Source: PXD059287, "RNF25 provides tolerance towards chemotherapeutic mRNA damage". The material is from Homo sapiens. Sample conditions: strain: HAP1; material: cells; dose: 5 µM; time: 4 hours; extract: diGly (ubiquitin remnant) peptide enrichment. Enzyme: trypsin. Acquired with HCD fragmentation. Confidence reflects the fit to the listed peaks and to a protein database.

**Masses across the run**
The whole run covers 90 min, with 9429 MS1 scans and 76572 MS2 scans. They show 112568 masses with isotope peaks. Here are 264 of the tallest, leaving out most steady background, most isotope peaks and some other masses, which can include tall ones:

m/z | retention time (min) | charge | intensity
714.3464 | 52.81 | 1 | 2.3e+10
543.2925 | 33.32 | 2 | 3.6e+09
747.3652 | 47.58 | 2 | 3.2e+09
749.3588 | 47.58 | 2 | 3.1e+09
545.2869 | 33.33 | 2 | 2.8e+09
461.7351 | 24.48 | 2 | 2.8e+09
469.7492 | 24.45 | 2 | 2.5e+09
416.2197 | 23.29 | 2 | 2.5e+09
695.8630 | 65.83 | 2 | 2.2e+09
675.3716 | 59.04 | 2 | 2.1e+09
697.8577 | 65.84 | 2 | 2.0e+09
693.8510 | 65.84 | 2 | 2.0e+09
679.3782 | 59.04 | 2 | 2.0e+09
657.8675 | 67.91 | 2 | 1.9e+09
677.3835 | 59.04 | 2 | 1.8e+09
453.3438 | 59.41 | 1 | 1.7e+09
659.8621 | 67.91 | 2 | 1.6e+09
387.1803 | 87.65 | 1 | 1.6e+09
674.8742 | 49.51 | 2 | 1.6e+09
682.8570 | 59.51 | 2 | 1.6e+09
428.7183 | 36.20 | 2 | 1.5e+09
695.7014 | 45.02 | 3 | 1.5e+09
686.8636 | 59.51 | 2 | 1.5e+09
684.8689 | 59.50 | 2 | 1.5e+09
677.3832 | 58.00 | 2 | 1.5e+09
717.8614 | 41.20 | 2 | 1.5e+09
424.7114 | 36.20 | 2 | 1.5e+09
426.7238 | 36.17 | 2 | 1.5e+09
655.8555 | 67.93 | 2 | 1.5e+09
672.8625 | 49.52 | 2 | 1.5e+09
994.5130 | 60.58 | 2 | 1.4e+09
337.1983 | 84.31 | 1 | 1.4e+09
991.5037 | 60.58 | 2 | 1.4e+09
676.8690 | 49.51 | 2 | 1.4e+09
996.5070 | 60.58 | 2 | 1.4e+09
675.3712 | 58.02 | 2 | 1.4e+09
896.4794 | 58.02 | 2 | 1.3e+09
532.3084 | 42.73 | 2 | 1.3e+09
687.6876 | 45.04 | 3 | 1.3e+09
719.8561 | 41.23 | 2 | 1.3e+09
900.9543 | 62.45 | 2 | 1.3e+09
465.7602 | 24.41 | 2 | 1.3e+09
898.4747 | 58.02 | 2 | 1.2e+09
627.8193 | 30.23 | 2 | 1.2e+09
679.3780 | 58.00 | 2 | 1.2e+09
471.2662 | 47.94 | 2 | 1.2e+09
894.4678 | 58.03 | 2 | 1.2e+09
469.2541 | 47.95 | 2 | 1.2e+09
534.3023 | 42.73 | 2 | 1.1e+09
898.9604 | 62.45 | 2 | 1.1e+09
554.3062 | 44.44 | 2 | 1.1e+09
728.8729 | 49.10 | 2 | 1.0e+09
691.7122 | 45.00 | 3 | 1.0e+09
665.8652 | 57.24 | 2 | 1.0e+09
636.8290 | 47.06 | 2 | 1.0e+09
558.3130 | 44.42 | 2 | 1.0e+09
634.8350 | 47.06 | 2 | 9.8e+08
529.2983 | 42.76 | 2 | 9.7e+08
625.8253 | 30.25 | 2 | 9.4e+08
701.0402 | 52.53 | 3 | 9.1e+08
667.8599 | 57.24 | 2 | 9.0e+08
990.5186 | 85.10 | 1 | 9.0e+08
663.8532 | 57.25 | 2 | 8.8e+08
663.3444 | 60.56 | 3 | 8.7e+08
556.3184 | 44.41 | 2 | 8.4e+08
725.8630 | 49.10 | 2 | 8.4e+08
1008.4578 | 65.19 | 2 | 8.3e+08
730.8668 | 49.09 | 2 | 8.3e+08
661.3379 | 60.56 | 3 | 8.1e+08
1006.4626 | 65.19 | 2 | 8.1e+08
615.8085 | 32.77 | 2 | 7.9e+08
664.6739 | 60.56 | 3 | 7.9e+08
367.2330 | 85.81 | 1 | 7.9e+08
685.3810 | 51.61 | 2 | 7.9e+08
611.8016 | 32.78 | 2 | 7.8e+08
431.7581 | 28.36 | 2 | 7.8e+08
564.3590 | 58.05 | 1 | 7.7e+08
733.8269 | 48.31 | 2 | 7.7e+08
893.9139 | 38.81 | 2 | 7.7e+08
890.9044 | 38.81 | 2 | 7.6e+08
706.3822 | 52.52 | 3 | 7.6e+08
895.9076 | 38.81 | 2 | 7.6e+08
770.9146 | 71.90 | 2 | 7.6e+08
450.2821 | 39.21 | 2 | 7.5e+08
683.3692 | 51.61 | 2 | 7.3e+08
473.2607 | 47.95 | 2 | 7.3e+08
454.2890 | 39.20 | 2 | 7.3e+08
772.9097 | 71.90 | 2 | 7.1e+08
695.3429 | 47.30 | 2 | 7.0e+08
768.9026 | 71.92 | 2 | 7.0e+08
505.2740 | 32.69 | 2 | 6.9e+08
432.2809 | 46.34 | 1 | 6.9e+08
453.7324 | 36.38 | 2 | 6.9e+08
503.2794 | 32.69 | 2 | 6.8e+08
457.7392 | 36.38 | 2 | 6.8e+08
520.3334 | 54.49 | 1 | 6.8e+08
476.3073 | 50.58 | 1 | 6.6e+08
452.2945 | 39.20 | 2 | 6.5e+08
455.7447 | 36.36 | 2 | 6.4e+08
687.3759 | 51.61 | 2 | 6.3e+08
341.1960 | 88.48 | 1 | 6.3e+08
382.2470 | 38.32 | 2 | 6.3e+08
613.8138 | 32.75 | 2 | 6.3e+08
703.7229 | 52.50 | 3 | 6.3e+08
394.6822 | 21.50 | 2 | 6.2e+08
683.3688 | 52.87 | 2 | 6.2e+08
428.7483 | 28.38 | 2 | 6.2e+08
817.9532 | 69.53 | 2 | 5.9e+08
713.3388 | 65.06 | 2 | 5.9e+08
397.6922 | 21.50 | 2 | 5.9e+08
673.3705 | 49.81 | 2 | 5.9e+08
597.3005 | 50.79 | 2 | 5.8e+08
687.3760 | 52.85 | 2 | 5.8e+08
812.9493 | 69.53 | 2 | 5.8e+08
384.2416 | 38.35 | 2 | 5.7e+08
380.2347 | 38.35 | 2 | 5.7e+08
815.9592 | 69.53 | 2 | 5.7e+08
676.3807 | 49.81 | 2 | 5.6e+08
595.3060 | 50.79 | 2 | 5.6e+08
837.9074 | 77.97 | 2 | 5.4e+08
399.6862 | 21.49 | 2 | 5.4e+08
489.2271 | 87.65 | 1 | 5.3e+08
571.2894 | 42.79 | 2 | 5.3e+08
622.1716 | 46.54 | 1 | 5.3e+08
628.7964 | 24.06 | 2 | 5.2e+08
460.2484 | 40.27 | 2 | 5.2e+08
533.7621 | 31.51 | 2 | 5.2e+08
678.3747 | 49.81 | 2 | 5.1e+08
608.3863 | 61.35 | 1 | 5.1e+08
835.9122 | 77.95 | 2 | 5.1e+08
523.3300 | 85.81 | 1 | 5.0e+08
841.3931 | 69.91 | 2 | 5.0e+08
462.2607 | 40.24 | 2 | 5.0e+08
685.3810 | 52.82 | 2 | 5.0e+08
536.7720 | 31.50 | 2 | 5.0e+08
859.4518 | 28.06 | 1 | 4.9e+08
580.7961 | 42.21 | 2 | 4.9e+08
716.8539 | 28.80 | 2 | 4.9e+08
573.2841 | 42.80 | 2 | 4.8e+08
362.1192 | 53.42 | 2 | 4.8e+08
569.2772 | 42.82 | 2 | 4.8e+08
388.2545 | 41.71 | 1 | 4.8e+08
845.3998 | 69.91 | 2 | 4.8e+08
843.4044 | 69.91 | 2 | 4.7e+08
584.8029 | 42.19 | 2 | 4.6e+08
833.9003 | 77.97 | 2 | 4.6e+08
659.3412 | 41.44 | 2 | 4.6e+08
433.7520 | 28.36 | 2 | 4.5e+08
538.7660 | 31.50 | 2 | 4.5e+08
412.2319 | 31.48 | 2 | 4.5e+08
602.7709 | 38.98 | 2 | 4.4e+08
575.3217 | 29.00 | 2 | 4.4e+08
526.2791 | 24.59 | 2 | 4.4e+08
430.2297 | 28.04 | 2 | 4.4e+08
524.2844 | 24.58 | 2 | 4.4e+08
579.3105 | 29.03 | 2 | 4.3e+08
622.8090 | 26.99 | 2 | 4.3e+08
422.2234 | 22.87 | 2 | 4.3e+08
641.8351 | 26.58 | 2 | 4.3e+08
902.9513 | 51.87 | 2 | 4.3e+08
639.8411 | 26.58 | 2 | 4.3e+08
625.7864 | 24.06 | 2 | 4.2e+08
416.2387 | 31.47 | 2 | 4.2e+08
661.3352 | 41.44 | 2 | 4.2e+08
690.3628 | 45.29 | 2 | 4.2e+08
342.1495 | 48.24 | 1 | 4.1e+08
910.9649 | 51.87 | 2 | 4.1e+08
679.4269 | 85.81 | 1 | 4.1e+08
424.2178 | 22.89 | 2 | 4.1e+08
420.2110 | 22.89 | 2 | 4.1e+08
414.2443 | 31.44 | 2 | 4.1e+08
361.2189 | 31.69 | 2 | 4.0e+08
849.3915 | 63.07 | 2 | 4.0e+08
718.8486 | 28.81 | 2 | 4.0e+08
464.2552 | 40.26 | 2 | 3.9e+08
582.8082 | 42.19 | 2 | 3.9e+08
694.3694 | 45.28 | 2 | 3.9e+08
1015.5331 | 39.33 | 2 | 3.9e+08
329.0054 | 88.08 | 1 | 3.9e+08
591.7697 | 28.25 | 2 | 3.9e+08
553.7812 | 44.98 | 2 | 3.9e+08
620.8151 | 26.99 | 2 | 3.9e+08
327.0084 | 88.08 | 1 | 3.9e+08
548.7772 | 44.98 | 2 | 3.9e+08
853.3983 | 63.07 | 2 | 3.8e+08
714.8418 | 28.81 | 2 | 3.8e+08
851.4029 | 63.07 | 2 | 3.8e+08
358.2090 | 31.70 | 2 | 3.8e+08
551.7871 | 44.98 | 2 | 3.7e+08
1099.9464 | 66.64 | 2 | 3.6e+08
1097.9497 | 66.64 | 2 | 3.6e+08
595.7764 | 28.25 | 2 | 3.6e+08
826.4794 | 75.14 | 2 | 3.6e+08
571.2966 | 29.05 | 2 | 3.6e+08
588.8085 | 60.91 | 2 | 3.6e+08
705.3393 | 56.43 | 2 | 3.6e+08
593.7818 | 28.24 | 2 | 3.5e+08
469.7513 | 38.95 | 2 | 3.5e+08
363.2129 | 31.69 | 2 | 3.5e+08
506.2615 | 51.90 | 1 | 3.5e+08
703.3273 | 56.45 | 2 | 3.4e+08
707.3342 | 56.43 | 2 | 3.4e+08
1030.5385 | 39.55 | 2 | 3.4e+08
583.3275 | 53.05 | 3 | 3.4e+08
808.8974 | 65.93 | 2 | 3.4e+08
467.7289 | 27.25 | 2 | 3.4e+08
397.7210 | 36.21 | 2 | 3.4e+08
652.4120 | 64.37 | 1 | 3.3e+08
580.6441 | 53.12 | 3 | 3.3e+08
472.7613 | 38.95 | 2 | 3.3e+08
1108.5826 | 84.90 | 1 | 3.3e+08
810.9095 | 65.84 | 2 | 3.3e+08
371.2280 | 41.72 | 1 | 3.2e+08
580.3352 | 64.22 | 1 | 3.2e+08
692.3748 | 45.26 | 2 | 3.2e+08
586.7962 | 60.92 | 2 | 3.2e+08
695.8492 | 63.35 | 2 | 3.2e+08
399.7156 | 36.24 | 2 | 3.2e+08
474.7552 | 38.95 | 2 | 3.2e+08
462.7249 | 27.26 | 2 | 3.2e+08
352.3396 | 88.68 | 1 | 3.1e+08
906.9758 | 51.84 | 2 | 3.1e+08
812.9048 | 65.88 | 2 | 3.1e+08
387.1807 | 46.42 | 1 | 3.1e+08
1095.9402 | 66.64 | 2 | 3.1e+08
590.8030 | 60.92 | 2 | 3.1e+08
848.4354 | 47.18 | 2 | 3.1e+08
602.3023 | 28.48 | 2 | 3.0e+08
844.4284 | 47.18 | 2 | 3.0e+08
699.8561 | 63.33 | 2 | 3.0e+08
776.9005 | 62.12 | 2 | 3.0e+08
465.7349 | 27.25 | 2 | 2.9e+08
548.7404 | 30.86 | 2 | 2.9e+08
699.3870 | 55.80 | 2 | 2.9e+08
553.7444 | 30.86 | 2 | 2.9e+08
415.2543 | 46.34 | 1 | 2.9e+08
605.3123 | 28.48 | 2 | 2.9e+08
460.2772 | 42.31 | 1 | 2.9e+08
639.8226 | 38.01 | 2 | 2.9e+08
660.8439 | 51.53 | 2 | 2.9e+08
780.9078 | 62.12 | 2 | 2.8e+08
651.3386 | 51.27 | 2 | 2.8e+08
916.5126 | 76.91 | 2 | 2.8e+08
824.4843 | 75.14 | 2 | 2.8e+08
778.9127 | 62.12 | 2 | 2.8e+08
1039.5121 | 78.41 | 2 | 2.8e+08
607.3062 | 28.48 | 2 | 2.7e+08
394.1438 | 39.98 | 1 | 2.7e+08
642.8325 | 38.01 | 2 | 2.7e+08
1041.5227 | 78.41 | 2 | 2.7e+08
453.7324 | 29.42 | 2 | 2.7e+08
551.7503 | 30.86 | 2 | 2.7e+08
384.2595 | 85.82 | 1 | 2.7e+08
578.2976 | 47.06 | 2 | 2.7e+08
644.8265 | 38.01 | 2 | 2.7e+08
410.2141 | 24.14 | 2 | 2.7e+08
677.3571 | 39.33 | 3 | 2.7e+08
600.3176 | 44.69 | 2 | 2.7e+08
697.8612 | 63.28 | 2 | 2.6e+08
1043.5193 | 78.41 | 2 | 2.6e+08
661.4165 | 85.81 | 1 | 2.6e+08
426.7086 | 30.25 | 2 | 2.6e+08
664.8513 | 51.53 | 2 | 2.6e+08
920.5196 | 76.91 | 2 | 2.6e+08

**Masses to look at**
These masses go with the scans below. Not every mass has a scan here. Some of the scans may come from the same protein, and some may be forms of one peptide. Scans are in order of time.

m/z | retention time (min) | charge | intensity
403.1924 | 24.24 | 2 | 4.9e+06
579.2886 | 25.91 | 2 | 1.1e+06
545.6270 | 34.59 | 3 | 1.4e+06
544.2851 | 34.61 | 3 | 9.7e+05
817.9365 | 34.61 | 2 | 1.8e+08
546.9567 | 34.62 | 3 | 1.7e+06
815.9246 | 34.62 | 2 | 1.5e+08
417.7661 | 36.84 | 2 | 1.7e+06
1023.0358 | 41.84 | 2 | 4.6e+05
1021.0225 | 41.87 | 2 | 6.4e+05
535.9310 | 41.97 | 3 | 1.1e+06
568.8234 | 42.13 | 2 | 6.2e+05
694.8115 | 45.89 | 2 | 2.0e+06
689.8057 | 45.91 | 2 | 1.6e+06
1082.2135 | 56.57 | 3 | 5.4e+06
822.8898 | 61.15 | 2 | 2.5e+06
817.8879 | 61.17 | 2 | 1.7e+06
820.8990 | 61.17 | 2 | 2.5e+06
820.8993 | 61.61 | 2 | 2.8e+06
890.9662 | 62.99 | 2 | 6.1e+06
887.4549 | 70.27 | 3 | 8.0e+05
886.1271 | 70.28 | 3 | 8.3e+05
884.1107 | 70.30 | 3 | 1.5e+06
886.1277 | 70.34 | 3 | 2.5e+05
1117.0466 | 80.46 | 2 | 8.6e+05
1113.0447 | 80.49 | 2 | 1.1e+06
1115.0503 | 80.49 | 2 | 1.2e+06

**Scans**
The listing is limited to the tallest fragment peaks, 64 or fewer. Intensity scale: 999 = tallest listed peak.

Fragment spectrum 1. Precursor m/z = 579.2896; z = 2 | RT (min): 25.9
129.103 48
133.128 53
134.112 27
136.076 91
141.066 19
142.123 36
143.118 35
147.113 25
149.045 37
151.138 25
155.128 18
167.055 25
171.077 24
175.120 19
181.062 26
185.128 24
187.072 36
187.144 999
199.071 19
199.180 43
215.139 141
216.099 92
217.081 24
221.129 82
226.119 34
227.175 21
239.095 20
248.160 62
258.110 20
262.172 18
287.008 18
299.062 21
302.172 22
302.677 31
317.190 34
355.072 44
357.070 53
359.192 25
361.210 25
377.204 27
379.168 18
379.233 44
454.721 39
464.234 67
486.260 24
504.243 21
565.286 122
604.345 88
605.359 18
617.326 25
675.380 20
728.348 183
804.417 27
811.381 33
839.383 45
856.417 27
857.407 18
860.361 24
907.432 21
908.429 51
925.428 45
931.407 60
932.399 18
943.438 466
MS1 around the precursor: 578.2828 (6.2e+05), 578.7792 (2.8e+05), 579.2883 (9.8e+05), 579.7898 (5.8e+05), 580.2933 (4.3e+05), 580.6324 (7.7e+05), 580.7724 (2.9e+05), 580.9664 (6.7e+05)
Identified fragments: 147.113 y1 +K, 248.160 y2 +T, 377.204 y3 +E, 464.234 y4 +S, 565.286 y5 +T, 728.348 y6 +Y, 856.417 y7 +Q, 943.438 y8 +S, 215.139 b2 +TI, 302.172 b3 +S, 129.103 y1-H2O, 359.192 y3-H2O, 839.383 y7-NH3, 925.428 y8-H2O, 187.144 a2, 199.071 internal-SE-H2O, 216.099 internal-SQ, 217.081 internal-SE, 136.076 Y immonium
Interpretation: TISQYTSETK
Est. probability: 0.99
Protein: Afadin- and alpha-actinin-binding protein (SSX2IP, Q9Y2D8)

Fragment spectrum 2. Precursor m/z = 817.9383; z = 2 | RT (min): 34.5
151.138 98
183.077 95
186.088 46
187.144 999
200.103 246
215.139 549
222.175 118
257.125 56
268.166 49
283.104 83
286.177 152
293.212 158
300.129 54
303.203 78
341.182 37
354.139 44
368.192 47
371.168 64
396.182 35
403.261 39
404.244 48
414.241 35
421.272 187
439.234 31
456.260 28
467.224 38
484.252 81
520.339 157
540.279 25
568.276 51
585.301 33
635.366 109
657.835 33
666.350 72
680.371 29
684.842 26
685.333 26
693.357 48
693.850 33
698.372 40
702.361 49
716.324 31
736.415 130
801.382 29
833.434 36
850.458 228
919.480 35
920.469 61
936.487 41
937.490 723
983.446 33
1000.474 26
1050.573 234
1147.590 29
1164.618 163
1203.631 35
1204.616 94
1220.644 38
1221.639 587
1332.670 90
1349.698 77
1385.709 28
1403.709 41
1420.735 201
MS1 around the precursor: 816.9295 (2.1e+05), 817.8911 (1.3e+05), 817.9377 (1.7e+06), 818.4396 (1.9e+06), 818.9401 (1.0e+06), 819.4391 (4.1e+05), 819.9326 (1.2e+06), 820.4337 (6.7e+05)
Identified fragments: 151.138 y1 +K[+4.0251], 222.175 y2 +A, 293.212 y3 +A, 421.272 y4 +Q, 520.339 y5 +V, 635.366 y6 +D, 736.415 y7 +T, 850.458 y8 +N, 937.490 y9 +S, 1050.573 y10 +L, 1164.618 y11 +N, 1221.639 y12 +G, 1349.698 y13 +Q, 1420.735 y14 +A, 215.139 b2 +TI, 286.177 b3 +A, 585.301 b6 +QGN, 403.261 y4-H2O, 404.244 y4-NH3, 833.434 y8-NH3, 919.480 y9-H2O, 920.469 y9-NH3, 1147.590 y11-NH3, 1203.631 y12-H2O, 1204.616 y12-NH3, 1332.670 y13-NH3, 666.350 y13-H2O(2+), 1403.709 y14-NH3, 702.361 y14-NH3(2+), 268.166 b3-H2O, 568.276 b6-NH3, 680.371 b7-H2O, 187.144 a2, 186.088 internal-QG, 200.103 internal-AQ, 257.125 internal-AQG, 300.129 internal-QGN, 371.168 internal-AQGN
Interpretation: TIAQGNLSNTDVQAAK[+4.0251]
Est. probability: 0.99
Protein: Cytochrome b-c1 complex subunit 2, mitochondrial (UQCRC2, P22695)

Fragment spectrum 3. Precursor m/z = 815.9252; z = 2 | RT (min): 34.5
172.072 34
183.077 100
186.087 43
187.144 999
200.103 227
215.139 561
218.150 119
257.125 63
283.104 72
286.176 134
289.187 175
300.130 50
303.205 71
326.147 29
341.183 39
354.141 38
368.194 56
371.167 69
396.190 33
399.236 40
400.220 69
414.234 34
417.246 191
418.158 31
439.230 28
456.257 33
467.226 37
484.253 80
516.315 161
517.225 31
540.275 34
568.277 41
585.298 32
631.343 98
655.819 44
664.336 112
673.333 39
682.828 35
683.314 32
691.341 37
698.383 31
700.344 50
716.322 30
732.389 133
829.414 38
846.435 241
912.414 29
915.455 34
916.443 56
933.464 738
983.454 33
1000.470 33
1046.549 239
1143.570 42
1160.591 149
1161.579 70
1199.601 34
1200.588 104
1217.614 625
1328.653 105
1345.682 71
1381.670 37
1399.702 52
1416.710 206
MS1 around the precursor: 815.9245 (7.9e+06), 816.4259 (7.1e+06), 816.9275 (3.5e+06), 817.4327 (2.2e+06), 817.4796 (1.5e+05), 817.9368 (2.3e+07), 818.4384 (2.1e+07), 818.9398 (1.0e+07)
Against scan 2, this peptide measures about 4.03 Da lighter. The peaks in common include scan 2's b2, b3 and b6. Shifted by that mass: scan 2's y2 to 218.150, y3 to 289.187, y4 to 417.246, y5 to 516.315, y6 to 631.343.
Identified fragments: 218.150 y2 +AK, 289.187 y3 +A, 417.246 y4 +Q, 516.315 y5 +V, 631.343 y6 +D, 732.389 y7 +T, 846.435 y8 +N, 933.464 y9 +S, 1046.549 y10 +L, 1160.591 y11 +N, 1217.614 y12 +G, 1345.682 y13 +Q, 673.333 y13(2+), 1416.710 y14 +A, 215.139 b2 +TI, 286.176 b3 +A, 414.234 b4 +Q, 585.298 b6 +GN, 698.383 b7 +L, 399.236 y4-H2O, 400.220 y4-NH3, 829.414 y8-NH3, 915.455 y9-H2O, 916.443 y9-NH3, 1143.570 y11-NH3, 1199.601 y12-H2O, 1200.588 y12-NH3, 1328.653 y13-NH3, 664.336 y13-H2O(2+), 700.344 y14-NH3(2+), 568.277 b6-NH3, 187.144 a2, 172.072 internal-GN, 186.087 internal-QG, 200.103 internal-AQ, 257.125 internal-AQG, 300.130 internal-QGN, 371.167 internal-AQGN, 418.158 internal-SNTD
Interpretation: TIAQGNLSNTDVQAAK
Est. probability: 0.99
Protein: Cytochrome b-c1 complex subunit 2, mitochondrial (UQCRC2, P22695)

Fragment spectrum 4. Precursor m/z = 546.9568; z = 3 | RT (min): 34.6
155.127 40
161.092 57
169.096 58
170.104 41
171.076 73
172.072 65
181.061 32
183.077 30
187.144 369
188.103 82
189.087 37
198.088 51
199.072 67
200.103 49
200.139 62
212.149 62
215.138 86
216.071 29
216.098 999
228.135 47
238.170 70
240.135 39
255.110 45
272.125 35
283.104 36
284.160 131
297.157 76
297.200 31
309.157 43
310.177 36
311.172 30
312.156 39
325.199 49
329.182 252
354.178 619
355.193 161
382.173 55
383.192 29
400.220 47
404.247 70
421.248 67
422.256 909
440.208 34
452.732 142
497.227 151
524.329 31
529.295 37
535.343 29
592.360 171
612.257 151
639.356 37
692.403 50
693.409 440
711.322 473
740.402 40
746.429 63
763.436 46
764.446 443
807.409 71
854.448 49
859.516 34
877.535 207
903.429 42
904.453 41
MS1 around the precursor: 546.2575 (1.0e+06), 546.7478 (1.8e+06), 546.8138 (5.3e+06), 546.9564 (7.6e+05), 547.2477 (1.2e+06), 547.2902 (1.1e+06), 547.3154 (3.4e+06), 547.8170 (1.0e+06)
Against scan 3, this peptide measures about 8.01 Da heavier. Shared peaks include that scan's b2. Shifted by that mass: scan 3's y3 to 297.200, y5 to 524.329, y6 to 639.356, y7 to 740.402, y8 to 854.448.
Identified fragments: 155.127 y1 +K[+8.0142], 297.200 y3 +AA, 524.329 y5 +VQ, 639.356 y6 +D, 740.402 y7 +T, 854.448 y8 +N, 215.138 b2 +TI, 311.172 y6-H2O(2+), 187.144 a2
Interpretation: TIAQGNLSNTDVQAAK[+8.0142]
Est. probability: 0.60
Protein: Cytochrome b-c1 complex subunit 2, mitochondrial (UQCRC2, P22695), if the peptide is right

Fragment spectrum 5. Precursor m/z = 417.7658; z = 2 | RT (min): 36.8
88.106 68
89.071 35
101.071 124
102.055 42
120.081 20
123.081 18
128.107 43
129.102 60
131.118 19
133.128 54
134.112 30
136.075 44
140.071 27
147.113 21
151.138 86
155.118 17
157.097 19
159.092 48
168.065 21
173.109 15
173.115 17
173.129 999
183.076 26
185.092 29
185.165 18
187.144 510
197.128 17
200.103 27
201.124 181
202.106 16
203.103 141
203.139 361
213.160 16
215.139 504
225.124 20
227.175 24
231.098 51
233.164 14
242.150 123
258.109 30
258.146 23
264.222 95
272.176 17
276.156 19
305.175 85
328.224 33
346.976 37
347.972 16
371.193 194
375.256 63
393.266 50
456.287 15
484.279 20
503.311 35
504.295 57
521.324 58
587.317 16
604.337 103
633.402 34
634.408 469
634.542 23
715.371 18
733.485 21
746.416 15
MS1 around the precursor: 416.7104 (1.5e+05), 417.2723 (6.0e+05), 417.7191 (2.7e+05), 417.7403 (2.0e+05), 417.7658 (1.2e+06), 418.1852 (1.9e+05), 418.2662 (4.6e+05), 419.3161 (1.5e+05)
Identified fragments: 151.138 y1 +K[+4.0251], 264.222 y2 +I, 393.266 y3 +E, 521.324 y4 +Q, 634.408 y5 +L, 201.124 b2 +TV, 133.128 y1-H2O, 134.112 y1-NH3, 375.256 y3-H2O, 503.311 y4-H2O, 504.295 y4-NH3, 173.129 a2, 371.193 internal-LQE, 484.279 internal-LQEI, 101.071 Q immonium, 102.055 E immonium
Interpretation: TVLQEIK[+4.0251]
Est. probability: 0.80
Close rivals: TVLQELK[+4.0251], 0.20
Protein: PHD finger protein 6 (PHF6, Q8IWS0) (or a close relative)

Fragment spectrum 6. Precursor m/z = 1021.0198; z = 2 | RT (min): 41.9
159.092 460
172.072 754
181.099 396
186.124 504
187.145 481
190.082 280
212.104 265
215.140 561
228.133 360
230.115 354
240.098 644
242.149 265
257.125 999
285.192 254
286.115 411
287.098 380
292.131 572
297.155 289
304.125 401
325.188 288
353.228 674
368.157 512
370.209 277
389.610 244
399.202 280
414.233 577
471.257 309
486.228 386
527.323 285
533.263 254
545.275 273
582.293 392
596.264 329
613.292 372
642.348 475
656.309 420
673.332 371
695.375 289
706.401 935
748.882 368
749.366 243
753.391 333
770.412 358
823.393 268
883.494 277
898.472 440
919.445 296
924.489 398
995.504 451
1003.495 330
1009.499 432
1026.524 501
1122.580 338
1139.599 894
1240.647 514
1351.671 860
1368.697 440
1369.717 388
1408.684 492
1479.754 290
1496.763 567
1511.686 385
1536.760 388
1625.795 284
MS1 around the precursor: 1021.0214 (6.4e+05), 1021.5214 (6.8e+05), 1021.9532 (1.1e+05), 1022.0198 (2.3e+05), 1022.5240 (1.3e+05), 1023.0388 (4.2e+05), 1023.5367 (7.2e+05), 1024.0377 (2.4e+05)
Identified fragments: 190.082 y2 +GN, 304.125 y3 +N, 545.275 y5 +QL, 673.332 y6 +Q, 186.124 b2 +GK, 285.192 b3 +V, 414.233 b4 +E, 527.323 b5 +I, 642.348 b6 +D, 770.412 b7 +Q, 898.472 b8 +Q, 1026.524 b9 +Q, 1139.599 b10 +L, 1240.647 b11 +T, 1368.697 b12 +Q, 1496.763 b13 +Q, 748.882 b13(2+), 172.072 y2-H2O, 286.115 y3-H2O, 287.098 y3-NH3, 399.202 y4-H2O, 656.309 y6-NH3, 753.391 b7-NH3, 1009.499 b9-NH3, 1122.580 b10-NH3, 1351.671 b12-NH3, 1479.754 b13-NH3, 370.209 internal-QQL, 471.257 internal-QQLT, 486.228 internal-TQQQ
Interpretation: GKVEIDQQQLTQQQLNGN
Est. probability: 0.99
Protein: PHD finger protein 6 (PHF6, Q8IWS0)

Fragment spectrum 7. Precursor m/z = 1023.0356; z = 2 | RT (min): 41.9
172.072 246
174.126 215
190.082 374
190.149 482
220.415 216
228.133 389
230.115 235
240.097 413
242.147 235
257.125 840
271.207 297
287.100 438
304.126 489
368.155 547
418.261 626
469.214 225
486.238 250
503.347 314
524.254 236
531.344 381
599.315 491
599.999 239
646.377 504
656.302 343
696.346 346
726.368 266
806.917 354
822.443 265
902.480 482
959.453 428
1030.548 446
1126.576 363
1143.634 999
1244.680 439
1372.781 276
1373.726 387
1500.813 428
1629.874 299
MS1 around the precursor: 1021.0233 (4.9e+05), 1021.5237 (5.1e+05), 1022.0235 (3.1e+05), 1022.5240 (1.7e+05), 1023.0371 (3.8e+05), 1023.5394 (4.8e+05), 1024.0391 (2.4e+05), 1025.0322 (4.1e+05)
Against scan 6, the neutral mass is about 4.03 Da heavier. Recurring here: scan 6's y2 and y3. Shifted by that mass: that scan's b4 to 418.261, b5 to 531.344, b6 to 646.377, b9 to 1030.548, b10 to 1143.634.
Identified fragments: 190.082 y2 +GN, 304.126 y3 +N, 190.149 b2 +GK[+4.0251], 418.261 b4 +VE, 531.344 b5 +I, 646.377 b6 +D, 902.480 b8 +QQ, 1030.548 b9 +Q, 1143.634 b10 +L, 1244.680 b11 +T, 1500.813 b13 +QQ, 172.072 y2-H2O, 287.100 y3-NH3, 656.302 y6-NH3, 271.207 b3-H2O, 503.347 a5, 228.133 internal-LN, 230.115 internal-TQ, 257.125 internal-QQ
Interpretation: GK[+4.0251]VEIDQQQLTQQQLNGN
Est. probability: 0.99
Protein: PHD finger protein 6 (PHF6, Q8IWS0)

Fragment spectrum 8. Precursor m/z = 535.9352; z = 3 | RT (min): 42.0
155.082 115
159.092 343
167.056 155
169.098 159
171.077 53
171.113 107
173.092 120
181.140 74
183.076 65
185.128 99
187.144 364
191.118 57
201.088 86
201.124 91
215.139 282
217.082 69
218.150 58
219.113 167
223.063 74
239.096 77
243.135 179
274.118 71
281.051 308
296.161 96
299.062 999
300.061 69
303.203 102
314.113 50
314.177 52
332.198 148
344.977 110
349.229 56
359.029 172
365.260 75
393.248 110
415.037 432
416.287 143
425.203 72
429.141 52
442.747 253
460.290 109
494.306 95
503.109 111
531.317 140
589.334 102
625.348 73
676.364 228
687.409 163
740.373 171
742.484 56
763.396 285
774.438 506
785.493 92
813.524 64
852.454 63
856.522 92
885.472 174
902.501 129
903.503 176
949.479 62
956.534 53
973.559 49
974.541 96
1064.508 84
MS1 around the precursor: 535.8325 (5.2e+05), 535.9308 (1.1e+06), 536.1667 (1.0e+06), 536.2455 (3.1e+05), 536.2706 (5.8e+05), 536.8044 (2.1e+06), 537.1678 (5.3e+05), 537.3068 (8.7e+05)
Identified fragments: 218.150 y2 +AK, 460.290 y3 +K[+114.0429], 589.334 y4 +E, 676.364 y5 +S, 763.396 y6 +S, 949.479 y7 +W, 1064.508 y8 +D, 201.088 b2 +EA, 314.177 b3 +L, 201.124 y2-NH3, 183.076 b2-H2O, 296.161 b3-H2O, 425.203 b4-H2O, 173.092 a2, 159.092 W immonium
Interpretation: EALEVDWSSEK[+114.0429]AK
Est. probability: 0.90
Protein: SUMO-activating enzyme subunit 1 (SAE1, Q9UBE0)
Likely also present: GLQSGVDIGVK [z=2] - 171.113 b2, 303.203 y3, 416.287 y4, 531.317 y5, 687.409 y7, 774.438 y8, 902.501 y9

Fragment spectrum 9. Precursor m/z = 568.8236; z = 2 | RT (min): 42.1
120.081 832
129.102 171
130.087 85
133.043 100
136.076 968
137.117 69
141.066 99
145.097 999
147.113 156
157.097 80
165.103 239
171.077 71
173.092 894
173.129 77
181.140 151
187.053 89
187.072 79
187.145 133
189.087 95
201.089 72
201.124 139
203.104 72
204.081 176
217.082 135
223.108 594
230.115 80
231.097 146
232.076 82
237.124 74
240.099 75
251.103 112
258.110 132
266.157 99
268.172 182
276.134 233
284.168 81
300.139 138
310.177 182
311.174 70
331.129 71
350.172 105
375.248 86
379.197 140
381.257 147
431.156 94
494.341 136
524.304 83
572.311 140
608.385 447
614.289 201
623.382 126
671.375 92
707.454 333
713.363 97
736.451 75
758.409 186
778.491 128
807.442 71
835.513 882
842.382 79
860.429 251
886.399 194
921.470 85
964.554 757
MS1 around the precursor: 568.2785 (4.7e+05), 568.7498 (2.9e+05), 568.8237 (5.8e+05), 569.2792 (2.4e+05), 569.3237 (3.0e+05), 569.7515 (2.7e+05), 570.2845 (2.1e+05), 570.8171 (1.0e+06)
Identified fragments: 181.140 y1 +R[+6.0201], 268.172 y2 +S, 381.257 y3 +I, 494.341 y4 +L, 608.385 y5 +N, 707.454 y6 +V, 778.491 y7 +A, 835.513 y8 +G, 964.554 y9 +E, 173.092 b2 +TA, 145.097 a2, 240.099 internal-AEG-H2O, 258.110 internal-AEG
Interpretation: TAEGAVNLISR[+6.0201]
Est. probability: 0.99
Protein: Methylenetetrahydrofolate reductase (NADPH) (MTHFR, P42898)

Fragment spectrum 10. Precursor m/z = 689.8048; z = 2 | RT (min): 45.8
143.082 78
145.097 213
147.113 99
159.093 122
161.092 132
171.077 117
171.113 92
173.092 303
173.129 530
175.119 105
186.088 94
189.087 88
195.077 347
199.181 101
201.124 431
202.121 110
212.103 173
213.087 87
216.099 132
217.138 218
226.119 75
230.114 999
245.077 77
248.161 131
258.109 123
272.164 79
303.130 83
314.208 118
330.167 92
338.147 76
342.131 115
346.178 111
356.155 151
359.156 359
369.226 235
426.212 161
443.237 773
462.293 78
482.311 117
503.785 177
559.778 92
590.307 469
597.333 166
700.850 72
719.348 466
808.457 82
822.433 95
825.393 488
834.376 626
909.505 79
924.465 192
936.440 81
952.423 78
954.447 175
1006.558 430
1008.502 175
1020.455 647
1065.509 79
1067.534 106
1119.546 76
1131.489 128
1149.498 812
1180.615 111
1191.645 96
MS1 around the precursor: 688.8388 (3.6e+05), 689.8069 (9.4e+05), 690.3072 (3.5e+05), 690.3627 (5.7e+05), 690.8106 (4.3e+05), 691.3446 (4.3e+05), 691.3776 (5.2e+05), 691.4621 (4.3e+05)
Identified fragments: 175.119 y1 +R, 443.237 y4 +PNG, 590.307 y5 +F, 719.348 y6 +E, 834.376 y7 +D, 1020.455 y8 +W, 1149.498 y9 +E, 230.114 b2 +TQ, 359.156 b3 +E, 426.212 y4-NH3, 1131.489 y9-H2O, 212.103 b2-H2O, 213.087 b2-NH3, 342.131 b3-NH3, 202.121 a2, 245.077 internal-DE, 258.109 internal-QE, 159.093 W immonium
Interpretation: TQEWDEFPNGR
Est. probability: 0.99
Protein: Methylenetetrahydrofolate reductase (NADPH) (MTHFR, P42898)
Likely also present: STGGAPTFNVTVTK [z=2] - 147.113 y1, 189.087 b2, 248.161 y2, 303.130 b4, 808.457 y7, 909.505 y8, 1006.558 y9, 1191.645 y12

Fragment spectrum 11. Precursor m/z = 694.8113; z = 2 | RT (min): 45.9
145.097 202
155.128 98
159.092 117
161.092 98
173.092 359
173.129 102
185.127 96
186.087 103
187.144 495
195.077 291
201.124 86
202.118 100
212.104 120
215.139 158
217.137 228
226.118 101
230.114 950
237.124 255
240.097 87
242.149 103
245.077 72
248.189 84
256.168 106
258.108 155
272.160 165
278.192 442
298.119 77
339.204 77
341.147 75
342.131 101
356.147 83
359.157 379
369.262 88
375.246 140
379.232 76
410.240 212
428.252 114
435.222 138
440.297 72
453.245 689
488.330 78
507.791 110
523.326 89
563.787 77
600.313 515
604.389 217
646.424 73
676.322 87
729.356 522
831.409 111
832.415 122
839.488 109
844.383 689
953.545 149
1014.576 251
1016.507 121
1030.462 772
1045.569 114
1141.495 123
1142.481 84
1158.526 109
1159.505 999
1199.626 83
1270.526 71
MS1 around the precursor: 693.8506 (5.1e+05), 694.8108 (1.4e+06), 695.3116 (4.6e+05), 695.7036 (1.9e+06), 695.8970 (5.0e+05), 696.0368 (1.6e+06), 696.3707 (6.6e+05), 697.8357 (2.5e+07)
Against scan 10, this peptide measures about 10.01 Da heavier. Recurring here: scan 10's b2 and b3. Shifted by that mass: that scan's y1 to 185.127, y4 to 453.245, y5 to 600.313, y6 to 729.356, y7 to 844.383.
Identified fragments: 185.127 y1 +R[+10.0083], 242.149 y2 +G, 453.245 y4 +PN, 600.313 y5 +F, 729.356 y6 +E, 844.383 y7 +D, 1030.462 y8 +W, 1159.505 y9 +E, 230.114 b2 +TQ, 359.157 b3 +E, 1141.495 y9-H2O, 1142.481 y9-NH3, 1270.526 y10-NH3, 212.104 b2-H2O, 341.147 b3-H2O, 342.131 b3-NH3, 202.118 a2, 240.097 internal-QE-H2O, 245.077 internal-DE, 258.108 internal-QE, 159.092 W immonium
Interpretation: TQEWDEFPNGR[+10.0083]
Est. probability: 0.99
Protein: Methylenetetrahydrofolate reductase (NADPH) (MTHFR, P42898)

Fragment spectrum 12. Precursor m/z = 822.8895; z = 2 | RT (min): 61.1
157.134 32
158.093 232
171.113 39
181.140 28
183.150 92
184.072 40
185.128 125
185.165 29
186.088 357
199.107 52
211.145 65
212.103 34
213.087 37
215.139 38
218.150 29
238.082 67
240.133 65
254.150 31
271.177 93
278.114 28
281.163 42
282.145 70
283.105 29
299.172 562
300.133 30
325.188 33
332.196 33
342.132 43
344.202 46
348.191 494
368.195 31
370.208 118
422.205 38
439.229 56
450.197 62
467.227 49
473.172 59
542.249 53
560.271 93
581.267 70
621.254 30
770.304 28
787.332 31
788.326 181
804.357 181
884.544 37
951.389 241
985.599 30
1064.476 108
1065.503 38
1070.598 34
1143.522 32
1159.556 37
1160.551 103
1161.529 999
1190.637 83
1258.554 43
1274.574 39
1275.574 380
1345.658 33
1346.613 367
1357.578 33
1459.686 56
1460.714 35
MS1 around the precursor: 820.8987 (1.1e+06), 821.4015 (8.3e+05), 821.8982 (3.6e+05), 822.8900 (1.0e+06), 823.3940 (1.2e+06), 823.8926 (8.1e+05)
Identified fragments: 185.128 y1 +R[+10.0083], 348.191 y2 +Y, 560.271 y4 +PD, 788.326 y5 +C[+125.0477], 951.389 y6 +Y, 1064.476 y7 +L, 1161.529 y8 +P, 581.267 y8(2+), 1275.574 y9 +N, 1346.613 y10 +A, 1459.686 y11 +L, 186.088 b2 +NA, 299.172 b3 +L, 370.208 b4 +A, 1143.522 y8-H2O, 1258.554 y9-NH3, 281.163 b3-H2O, 282.145 b3-NH3, 467.227 b5-NH3, 158.093 a2, 271.177 a3, 183.150 internal-PL-CO, 211.145 internal-PL, 212.103 internal-NP, 213.087 internal-PD, 325.188 internal-NPL
Interpretation: NALANPLYC[+125.0477]PDYR[+10.0083]
Est. probability: 0.90
Protein: Cytochrome b-c1 complex subunit 2, mitochondrial (UQCRC2, P22695)

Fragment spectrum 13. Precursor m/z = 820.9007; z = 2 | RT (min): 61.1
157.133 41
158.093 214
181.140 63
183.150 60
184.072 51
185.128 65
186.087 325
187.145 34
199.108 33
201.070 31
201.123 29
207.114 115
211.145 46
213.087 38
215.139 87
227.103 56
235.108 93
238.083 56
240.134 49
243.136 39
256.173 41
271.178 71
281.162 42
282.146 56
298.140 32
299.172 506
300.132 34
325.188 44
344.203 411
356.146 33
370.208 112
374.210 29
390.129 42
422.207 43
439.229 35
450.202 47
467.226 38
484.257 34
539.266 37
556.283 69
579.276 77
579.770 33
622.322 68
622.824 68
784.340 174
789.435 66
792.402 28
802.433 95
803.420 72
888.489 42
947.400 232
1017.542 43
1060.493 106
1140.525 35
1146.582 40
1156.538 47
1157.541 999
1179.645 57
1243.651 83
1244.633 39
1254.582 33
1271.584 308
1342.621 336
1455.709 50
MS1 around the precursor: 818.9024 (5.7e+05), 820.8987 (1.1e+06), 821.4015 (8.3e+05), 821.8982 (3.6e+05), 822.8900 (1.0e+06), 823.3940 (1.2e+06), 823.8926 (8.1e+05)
Compared with scan 12, this peptide measures about 3.98 Da lighter. The peaks in common include scan 12's b2, b3 and b4. Shifted by that mass: scan 12's y4 to 556.283, y5 to 784.340, y6 to 947.400, y7 to 1060.493, y8 to 1157.541.
Identified fragments: 181.140 y1 +R[+6.0201], 344.203 y2 +Y, 556.283 y4 +PD, 784.340 y5 +C[+125.0477], 947.400 y6 +Y, 1060.493 y7 +L, 1157.541 y8 +P, 579.276 y8(2+), 1271.584 y9 +N, 1342.621 y10 +A, 1455.709 y11 +L, 186.087 b2 +NA, 299.172 b3 +L, 370.208 b4 +A, 484.257 b5 +N, 1140.525 y8-NH3, 281.162 b3-H2O, 282.146 b3-NH3, 467.226 b5-NH3, 158.093 a2, 271.178 a3, 157.133 internal-AL-CO, 183.150 internal-PL-CO, 185.128 internal-AL, 211.145 internal-PL, 213.087 internal-PD, 325.188 internal-NPL, 374.210 internal-PLY
Interpretation: NALANPLYC[+125.0477]PDYR[+6.0201]
Est. probability: 0.90
Protein: Cytochrome b-c1 complex subunit 2, mitochondrial (UQCRC2, P22695)

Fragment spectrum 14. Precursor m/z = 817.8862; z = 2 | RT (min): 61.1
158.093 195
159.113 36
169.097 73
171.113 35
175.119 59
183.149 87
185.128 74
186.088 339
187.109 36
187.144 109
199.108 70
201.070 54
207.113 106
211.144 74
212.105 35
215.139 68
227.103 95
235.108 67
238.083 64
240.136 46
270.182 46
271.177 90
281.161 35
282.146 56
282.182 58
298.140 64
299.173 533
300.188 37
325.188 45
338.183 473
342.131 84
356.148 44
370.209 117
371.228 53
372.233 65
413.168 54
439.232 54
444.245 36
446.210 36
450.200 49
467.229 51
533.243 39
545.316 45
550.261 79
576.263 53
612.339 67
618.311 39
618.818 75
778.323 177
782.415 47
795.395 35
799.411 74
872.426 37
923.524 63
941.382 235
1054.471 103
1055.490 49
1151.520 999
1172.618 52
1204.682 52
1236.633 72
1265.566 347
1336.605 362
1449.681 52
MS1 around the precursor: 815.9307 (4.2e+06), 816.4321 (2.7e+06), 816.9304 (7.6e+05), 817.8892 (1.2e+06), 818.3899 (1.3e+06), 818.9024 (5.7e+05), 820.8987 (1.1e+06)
Relative to scan 13, this peptide measures about 6.03 Da lighter. Shared peaks include that scan's b2, b3 and b4. Shifted by that mass: scan 13's y2 to 338.183, y4 to 550.261, y5 to 778.323, y6 to 941.382, y7 to 1054.471.
Identified fragments: 175.119 y1 +R, 338.183 y2 +Y, 550.261 y4 +PD, 778.323 y5 +C[+125.0477], 941.382 y6 +Y, 1054.471 y7 +L, 1151.520 y8 +P, 576.263 y8(2+), 1265.566 y9 +N, 1336.605 y10 +A, 1449.681 y11 +L, 186.088 b2 +NA, 299.173 b3 +L, 370.209 b4 +A, 533.243 y4-NH3, 281.161 b3-H2O, 282.146 b3-NH3, 467.229 b5-NH3, 158.093 a2, 271.177 a3, 183.149 internal-PL-CO, 185.128 internal-AL, 211.144 internal-PL, 212.105 internal-NP, 325.188 internal-NPL
Interpretation: NALANPLYC[+125.0477]PDYR
Est. probability: 0.90
Protein: Cytochrome b-c1 complex subunit 2, mitochondrial (UQCRC2, P22695)

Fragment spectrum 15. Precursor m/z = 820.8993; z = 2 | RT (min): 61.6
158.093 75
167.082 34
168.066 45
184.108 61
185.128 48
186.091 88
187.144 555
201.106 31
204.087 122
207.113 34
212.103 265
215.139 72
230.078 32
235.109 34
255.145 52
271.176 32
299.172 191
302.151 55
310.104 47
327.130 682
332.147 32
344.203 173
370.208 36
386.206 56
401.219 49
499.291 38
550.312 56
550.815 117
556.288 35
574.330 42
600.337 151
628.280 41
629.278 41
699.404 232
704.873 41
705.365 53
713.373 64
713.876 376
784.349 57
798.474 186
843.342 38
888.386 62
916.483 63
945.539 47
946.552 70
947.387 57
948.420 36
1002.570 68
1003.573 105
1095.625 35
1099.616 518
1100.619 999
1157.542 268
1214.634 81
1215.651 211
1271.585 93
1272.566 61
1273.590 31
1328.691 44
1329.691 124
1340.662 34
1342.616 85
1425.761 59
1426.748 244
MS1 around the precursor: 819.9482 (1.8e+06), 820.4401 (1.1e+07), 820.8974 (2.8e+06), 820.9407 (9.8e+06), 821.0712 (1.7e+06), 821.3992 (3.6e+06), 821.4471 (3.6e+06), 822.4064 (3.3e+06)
The same precursor as scan 13 and at about the same time. Shared peaks include that scan's b4, y2, y4, y5, y6, y8, y9 and y10.
Identified fragments: 344.203 y2 +YR[+6.0201], 556.288 y4 +PD, 784.349 y5 +C[+125.0477], 947.387 y6 +Y, 1157.542 y8 +PL, 1271.585 y9 +N, 1342.616 y10 +A, 299.172 b3 +NAL, 370.208 b4 +A, 158.093 a2, 271.176 a3
Interpretation: NALANPLYC[+125.0477]PDYR[+6.0201]
Est. probability: 0.55
Protein: Cytochrome b-c1 complex subunit 2, mitochondrial (UQCRC2, P22695), if the peptide is right

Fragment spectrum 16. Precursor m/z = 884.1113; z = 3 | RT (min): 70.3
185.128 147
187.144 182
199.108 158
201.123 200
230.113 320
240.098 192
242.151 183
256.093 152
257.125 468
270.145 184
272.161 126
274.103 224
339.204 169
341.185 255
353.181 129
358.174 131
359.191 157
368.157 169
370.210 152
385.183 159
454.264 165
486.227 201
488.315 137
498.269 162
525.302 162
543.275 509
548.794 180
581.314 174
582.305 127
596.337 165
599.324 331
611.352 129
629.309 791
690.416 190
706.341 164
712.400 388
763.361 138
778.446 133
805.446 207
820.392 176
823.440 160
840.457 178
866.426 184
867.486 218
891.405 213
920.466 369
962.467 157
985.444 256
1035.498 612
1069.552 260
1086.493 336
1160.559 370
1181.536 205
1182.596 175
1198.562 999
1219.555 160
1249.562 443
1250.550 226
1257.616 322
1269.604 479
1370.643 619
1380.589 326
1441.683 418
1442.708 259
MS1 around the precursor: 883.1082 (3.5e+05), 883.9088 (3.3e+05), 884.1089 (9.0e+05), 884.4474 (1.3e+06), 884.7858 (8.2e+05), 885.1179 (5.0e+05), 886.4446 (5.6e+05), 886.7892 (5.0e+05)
Identified fragments: 488.315 y4, 690.416 y6 +TT, 805.446 y7 +D, 920.466 y8 +D, 1035.498 y9 +D, 1198.562 y10 +Y, 1269.604 y11 +A, 1370.643 y12 +T, 1441.683 y13 +A, 230.113 b2 +TQ, 358.174 b3 +Q, 486.227 b4 +Q, 599.324 b5 +L, 712.400 b6 +L, 840.457 b7 +Q, 1181.536 y10-NH3, 581.314 b5-H2O, 823.440 b7-NH3, 370.210 internal-QQL, 385.183 internal-QQQ, 498.269 internal-QQQL
Interpretation: TQQQLLQQQLATAYDDDTTSLLR
Est. probability: 0.99
Protein: Afadin- and alpha-actinin-binding protein (SSX2IP, Q9Y2D8)

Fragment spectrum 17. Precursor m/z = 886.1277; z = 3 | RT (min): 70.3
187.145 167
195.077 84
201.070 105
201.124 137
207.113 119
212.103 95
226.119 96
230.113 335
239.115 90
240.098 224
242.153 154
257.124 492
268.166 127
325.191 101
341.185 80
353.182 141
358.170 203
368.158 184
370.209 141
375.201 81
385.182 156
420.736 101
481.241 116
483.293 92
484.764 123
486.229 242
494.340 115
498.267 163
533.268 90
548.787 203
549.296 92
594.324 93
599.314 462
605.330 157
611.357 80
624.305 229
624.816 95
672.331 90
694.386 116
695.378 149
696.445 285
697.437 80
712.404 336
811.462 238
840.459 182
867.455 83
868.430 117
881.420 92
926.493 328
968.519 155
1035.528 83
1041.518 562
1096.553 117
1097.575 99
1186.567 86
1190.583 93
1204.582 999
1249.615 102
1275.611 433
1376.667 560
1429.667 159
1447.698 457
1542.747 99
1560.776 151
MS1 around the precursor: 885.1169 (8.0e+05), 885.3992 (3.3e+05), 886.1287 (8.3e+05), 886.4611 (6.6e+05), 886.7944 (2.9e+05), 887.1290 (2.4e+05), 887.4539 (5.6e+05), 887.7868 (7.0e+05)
Against scan 16, this peptide measures about 6.05 Da heavier. The peaks in common include scan 16's b2, b3, b4, b5, b6 and b7. Shifted by that mass: that scan's y12 to 1376.667.
Identified fragments: 494.340 y4, 696.445 y6 +TT, 811.462 y7 +D, 926.493 y8 +D, 1041.518 y9 +D, 1204.582 y10 +Y, 1275.611 y11 +A, 1376.667 y12 +T, 1447.698 y13 +A, 1560.776 y14 +L, 230.113 b2 +TQ, 358.170 b3 +Q, 486.229 b4 +Q, 599.314 b5 +L, 712.404 b6 +L, 840.459 b7 +Q, 968.519 b8 +Q, 1186.567 y10-H2O, 1429.667 y13-H2O, 212.103 b2-H2O, 694.386 b6-H2O, 695.378 b6-NH3, 201.124 internal-SL, 257.124 internal-QQ, 370.209 internal-QQL, 385.182 internal-QQQ, 483.293 internal-QQLL, 498.267 internal-QQQL
Interpretation: TQQQLLQQQLATAYDDDTTSLLR[+6.0201]
Est. probability: 0.99
Protein: Afadin- and alpha-actinin-binding protein (SSX2IP, Q9Y2D8)

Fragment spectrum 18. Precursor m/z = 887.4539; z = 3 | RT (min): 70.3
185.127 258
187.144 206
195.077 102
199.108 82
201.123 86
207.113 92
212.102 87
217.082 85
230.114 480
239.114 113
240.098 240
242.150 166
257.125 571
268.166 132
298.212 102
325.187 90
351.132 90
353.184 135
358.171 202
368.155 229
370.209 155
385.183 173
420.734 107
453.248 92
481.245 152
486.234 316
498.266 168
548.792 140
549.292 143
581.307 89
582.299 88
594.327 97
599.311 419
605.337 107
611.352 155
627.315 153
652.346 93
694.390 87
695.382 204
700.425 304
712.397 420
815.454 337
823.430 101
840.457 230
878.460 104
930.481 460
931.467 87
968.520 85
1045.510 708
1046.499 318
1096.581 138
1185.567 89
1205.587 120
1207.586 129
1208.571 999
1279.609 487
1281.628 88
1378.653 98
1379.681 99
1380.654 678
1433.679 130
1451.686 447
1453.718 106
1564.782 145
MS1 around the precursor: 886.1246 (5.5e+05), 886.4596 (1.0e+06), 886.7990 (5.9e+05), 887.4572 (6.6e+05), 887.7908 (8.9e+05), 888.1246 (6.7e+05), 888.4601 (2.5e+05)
Against scan 16, the neutral mass is about 10.03 Da heavier. Recurring here: that scan's b2, b3, b4, b5, b6 and b7. Shifted by that mass: scan 16's y8 to 930.481, y9 to 1045.510, y10 to 1208.571, y11 to 1279.609, y12 to 1380.654.
Identified fragments: 185.127 y1 +R[+10.0083], 298.212 y2 +L, 700.425 y6, 815.454 y7 +D, 930.481 y8 +D, 1045.510 y9 +D, 1208.571 y10 +Y, 1279.609 y11 +A, 1380.654 y12 +T, 1451.686 y13 +A, 1564.782 y14 +L, 230.114 b2 +TQ, 358.171 b3 +Q, 486.234 b4 +Q, 599.311 b5 +L, 712.397 b6 +L, 840.457 b7 +Q, 968.520 b8 +Q, 1096.581 b9 +Q, 1433.679 y13-H2O, 212.102 b2-H2O, 581.307 b5-H2O, 582.299 b5-NH3, 694.390 b6-H2O, 695.382 b6-NH3, 823.430 b7-NH3, 201.123 internal-SL, 217.082 internal-DT, 242.150 internal-QL, 257.125 internal-QQ, 370.209 internal-QQL, 385.183 internal-QQQ, 498.266 internal-QQQL
Interpretation: TQQQLLQQQLATAYDDDTTSLLR[+10.0083]
Est. probability: 0.99
Protein: Afadin- and alpha-actinin-binding protein (SSX2IP, Q9Y2D8)

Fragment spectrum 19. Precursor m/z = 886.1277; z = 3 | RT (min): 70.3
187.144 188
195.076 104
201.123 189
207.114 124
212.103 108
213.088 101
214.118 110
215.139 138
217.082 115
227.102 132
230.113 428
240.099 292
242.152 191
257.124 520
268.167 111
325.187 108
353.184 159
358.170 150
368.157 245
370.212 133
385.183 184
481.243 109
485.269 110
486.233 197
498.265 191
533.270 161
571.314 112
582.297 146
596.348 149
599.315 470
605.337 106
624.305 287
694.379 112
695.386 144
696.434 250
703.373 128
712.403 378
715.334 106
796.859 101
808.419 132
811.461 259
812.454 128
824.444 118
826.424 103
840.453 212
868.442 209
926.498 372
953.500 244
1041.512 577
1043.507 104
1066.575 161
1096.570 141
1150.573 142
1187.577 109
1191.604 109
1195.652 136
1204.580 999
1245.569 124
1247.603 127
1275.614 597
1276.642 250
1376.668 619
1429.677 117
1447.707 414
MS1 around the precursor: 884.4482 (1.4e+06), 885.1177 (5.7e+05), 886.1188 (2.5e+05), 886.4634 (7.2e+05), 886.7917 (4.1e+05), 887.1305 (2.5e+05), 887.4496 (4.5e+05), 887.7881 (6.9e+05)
Same precursor as scan 17 and at about the same time. Recurring here: scan 17's y6, y7, y8, y9, y10, y11, y12 and y13.
Identified fragments: 696.434 y6, 811.461 y7 +D, 926.498 y8 +D, 1041.512 y9 +D, 1204.580 y10 +Y, 1275.614 y11 +A, 1376.668 y12 +T, 1447.707 y13 +A, 230.113 b2 +TQ, 358.170 b3 +Q, 486.233 b4 +Q, 599.315 b5 +L, 712.403 b6 +L, 840.453 b7 +Q, 1096.570 b9 +QQ, 1429.677 y13-H2O, 212.103 b2-H2O, 213.088 b2-NH3, 582.297 b5-NH3, 694.379 b6-H2O, 201.123 internal-SL, 217.082 internal-DT, 242.152 internal-QL, 257.124 internal-QQ, 385.183 internal-QQQ, 498.265 internal-QQQL
Interpretation: TQQQLLQQQLATAYDDDTTSLLR[+6.0201]
Est. probability: 0.99
Protein: Afadin- and alpha-actinin-binding protein (SSX2IP, Q9Y2D8)

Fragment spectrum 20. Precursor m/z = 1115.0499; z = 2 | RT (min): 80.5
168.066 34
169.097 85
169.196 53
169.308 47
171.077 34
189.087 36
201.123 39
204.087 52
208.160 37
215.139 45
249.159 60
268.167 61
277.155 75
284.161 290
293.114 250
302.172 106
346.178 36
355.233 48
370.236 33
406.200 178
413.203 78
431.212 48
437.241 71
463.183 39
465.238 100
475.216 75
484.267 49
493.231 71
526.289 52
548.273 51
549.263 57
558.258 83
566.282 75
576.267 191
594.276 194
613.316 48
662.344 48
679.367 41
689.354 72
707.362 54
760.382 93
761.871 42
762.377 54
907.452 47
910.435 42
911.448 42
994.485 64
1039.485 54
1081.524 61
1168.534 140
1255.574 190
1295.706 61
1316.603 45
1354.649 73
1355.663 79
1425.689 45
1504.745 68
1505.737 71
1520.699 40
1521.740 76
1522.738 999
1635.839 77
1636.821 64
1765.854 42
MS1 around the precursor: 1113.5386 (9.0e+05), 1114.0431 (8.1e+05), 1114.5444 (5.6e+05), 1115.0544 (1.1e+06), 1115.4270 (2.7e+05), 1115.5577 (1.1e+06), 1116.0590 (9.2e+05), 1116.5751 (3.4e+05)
Identified fragments: 208.160 y2 +GK[+4.0251], 355.233 y3 +F, 484.267 y4 +E, 613.316 y5 +E, 760.382 y6 +F, 907.452 y7 +F, 994.485 y8 +S, 1081.524 y9 +S, 1168.534 y10 +S, 1255.574 y11 +S, 1354.649 y12 +V, 1425.689 y13 +A, 1522.738 y14 +P, 761.871 y14(2+), 1635.839 y15 +I, 189.087 b2 +TS, 302.172 b3 +L, 465.238 b4 +Y, 594.276 b5 +E, 707.362 b6 +I, 1504.745 y14-H2O, 1505.737 y14-NH3, 171.077 b2-H2O, 284.161 b3-H2O, 576.267 b5-H2O, 689.354 b6-H2O, 437.241 a4, 566.282 a5, 679.367 a6, 169.097 internal-PA, 201.123 internal-SL, 249.159 internal-LY-CO, 268.167 internal-PAV, 277.155 internal-LY, 293.114 internal-YE, 406.200 internal-LYE, 463.183 internal-EEFG, 493.231 internal-SLYE, 762.377 y14(2+) iso1, 1355.663 y12 iso1
Interpretation: TSLYEIPAVSSSSFFEEFGK[+4.0251]
Est. probability: 0.99
Protein: Inhibitor of Bruton tyrosine kinase (IBTK, Q9P2D0)

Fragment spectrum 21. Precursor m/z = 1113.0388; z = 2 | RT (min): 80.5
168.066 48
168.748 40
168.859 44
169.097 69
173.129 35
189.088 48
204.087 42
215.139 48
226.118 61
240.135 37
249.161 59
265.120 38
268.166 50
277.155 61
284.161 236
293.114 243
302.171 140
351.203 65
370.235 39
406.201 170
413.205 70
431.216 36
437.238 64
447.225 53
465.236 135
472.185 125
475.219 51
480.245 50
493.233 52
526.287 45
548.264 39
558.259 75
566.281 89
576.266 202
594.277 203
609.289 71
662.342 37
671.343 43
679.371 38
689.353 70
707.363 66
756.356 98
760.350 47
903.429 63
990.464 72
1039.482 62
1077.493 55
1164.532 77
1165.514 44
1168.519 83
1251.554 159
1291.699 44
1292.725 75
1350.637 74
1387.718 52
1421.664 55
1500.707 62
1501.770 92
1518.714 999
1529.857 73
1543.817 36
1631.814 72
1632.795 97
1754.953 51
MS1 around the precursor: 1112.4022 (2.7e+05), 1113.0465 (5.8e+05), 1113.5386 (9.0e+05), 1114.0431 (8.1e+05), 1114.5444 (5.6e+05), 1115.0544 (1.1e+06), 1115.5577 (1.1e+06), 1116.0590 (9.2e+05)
Against scan 20, the neutral mass is about 4.02 Da lighter. Recurring here: scan 20's b2, b3, b4, b5 and b6. Moved by the same mass: scan 20's y3 to 351.203, y4 to 480.245, y5 to 609.289, y6 to 756.356, y7 to 903.429.
Identified fragments: 351.203 y3 +FGK, 480.245 y4 +E, 609.289 y5 +E, 756.356 y6 +F, 903.429 y7 +F, 990.464 y8 +S, 1077.493 y9 +S, 1164.532 y10 +S, 1251.554 y11 +S, 1350.637 y12 +V, 1421.664 y13 +A, 1518.714 y14 +P, 1631.814 y15 +I, 189.088 b2 +TS, 302.171 b3 +L, 465.236 b4 +Y, 594.277 b5 +E, 707.363 b6 +I, 1500.707 y14-H2O, 284.161 b3-H2O, 447.225 b4-H2O, 576.266 b5-H2O, 689.353 b6-H2O, 437.238 a4, 566.281 a5, 679.371 a6, 169.097 internal-PA, 249.161 internal-LY-CO, 265.120 internal-YE-CO, 268.166 internal-PAV, 277.155 internal-LY, 293.114 internal-YE, 406.201 internal-LYE, 493.233 internal-SLYE
Interpretation: TSLYEIPAVSSSSFFEEFGK
Est. probability: 0.99
Protein: Inhibitor of Bruton tyrosine kinase (IBTK, Q9P2D0)

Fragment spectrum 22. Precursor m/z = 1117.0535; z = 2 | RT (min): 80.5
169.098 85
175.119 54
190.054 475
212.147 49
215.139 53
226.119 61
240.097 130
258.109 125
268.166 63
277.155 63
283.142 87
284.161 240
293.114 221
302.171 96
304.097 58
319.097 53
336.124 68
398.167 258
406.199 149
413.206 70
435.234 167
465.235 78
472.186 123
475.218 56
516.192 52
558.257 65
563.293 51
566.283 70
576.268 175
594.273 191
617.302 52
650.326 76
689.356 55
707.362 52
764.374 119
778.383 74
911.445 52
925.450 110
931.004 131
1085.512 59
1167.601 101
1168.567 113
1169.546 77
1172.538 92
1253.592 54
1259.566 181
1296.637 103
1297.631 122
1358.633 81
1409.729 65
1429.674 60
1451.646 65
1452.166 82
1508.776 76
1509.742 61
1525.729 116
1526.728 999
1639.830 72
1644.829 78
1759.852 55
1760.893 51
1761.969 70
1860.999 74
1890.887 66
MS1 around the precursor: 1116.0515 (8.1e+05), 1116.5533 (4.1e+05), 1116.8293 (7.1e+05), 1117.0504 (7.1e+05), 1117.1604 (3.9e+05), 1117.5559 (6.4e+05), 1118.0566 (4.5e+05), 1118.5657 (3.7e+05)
Against scan 21, this peptide measures about 8.03 Da heavier. Shared peaks include that scan's b3, b4, b5 and b6. Moved by the same mass: that scan's y6 to 764.374, y7 to 911.445, y9 to 1085.512, y10 to 1172.538, y11 to 1259.566.
Identified fragments: 212.147 y2 +GK[+8.0142], 617.302 y5 +EEF, 764.374 y6 +F, 911.445 y7 +F, 1085.512 y9 +SS, 1172.538 y10 +S, 1259.566 y11 +S, 1358.633 y12 +V, 1429.674 y13 +A, 1526.728 y14 +P, 1639.830 y15 +I, 302.171 b3 +TSL, 465.235 b4 +Y, 594.273 b5 +E, 707.362 b6 +I, 284.161 b3-H2O, 576.268 b5-H2O, 689.356 b6-H2O, 566.283 a5, 268.166 internal-PAV, 406.199 internal-LYE
Interpretation: TSLYEIPAVSSSSFFEEFGK[+8.0142]
Est. probability: 0.90
Protein: Inhibitor of Bruton tyrosine kinase (IBTK, Q9P2D0)

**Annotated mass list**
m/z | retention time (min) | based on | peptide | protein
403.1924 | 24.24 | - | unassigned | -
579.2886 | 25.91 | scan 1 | TISQYTSETK | SSX2IP
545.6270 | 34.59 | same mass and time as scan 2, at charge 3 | TIAQGNLSNTDVQAAK[+4.0251] | UQCRC2
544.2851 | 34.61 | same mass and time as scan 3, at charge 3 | TIAQGNLSNTDVQAAK | UQCRC2
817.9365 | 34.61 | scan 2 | TIAQGNLSNTDVQAAK[+4.0251] | UQCRC2
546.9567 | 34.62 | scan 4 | TIAQGNLSNTDVQAAK[+8.0142] (uncertain) | UQCRC2, if the peptide is right
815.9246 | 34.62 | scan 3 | TIAQGNLSNTDVQAAK | UQCRC2
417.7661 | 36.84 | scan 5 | TVLQEIK[+4.0251] (I or L uncertain) | PHF6 (or a close relative)
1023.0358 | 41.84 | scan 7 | GK[+4.0251]VEIDQQQLTQQQLNGN | PHF6
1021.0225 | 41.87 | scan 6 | GKVEIDQQQLTQQQLNGN | PHF6
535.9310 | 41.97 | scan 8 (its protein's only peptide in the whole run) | EALEVDWSSEK[+114.0429]AK | SAE1 (rests on one peptide)
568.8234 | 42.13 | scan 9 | TAEGAVNLISR[+6.0201] | MTHFR
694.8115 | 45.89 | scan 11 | TQEWDEFPNGR[+10.0083] | MTHFR
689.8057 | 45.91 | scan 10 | TQEWDEFPNGR | MTHFR
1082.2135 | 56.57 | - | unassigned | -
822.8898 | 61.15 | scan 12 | NALANPLYC[+125.0477]PDYR[+10.0083] | UQCRC2
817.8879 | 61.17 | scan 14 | NALANPLYC[+125.0477]PDYR | UQCRC2
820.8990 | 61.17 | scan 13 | NALANPLYC[+125.0477]PDYR[+6.0201] | UQCRC2
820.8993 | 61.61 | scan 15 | NALANPLYC[+125.0477]PDYR[+6.0201] (uncertain) | UQCRC2, if the peptide is right
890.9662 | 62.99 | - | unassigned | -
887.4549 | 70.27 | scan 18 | TQQQLLQQQLATAYDDDTTSLLR[+10.0083] | SSX2IP
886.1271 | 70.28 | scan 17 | TQQQLLQQQLATAYDDDTTSLLR[+6.0201] | SSX2IP
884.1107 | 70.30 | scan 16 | TQQQLLQQQLATAYDDDTTSLLR | SSX2IP
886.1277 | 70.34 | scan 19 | TQQQLLQQQLATAYDDDTTSLLR[+6.0201] | SSX2IP
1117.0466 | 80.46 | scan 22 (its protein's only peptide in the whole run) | TSLYEIPAVSSSSFFEEFGK[+8.0142] | IBTK (rests on one peptide)
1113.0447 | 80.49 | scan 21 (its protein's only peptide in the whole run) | TSLYEIPAVSSSSFFEEFGK | IBTK (rests on one peptide)
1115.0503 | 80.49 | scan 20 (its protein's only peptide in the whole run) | TSLYEIPAVSSSSFFEEFGK[+4.0251] | IBTK (rests on one peptide)

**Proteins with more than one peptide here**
- Scans 1, 16, 17, 18 and 19: 2 peptides of Afadin- and alpha-actinin-binding protein (SSX2IP, Q9Y2D8). These scans cover residues 18-27 and 399-421 of its 614 residues.
- Scans 2, 3, 12, 13 and 14: 2 peptides of Cytochrome b-c1 complex subunit 2, mitochondrial (UQCRC2, P22695). These scans cover residues 184-196 and 360-375 of its 453 residues. Scans 4 and 15 may belong here too.
- Scans 5, 6 and 7: 2 peptides of PHD finger protein 6 (PHF6, Q8IWS0). These scans cover residues 267-273 and 348-365 of its 365 residues. 1 of the peptides could also come from a close relative.
- Scans 9, 10 and 11: 2 peptides of Methylenetetrahydrofolate reductase (NADPH) (MTHFR, P42898). These scans cover residues 69-79 and 378-388 of its 656 residues.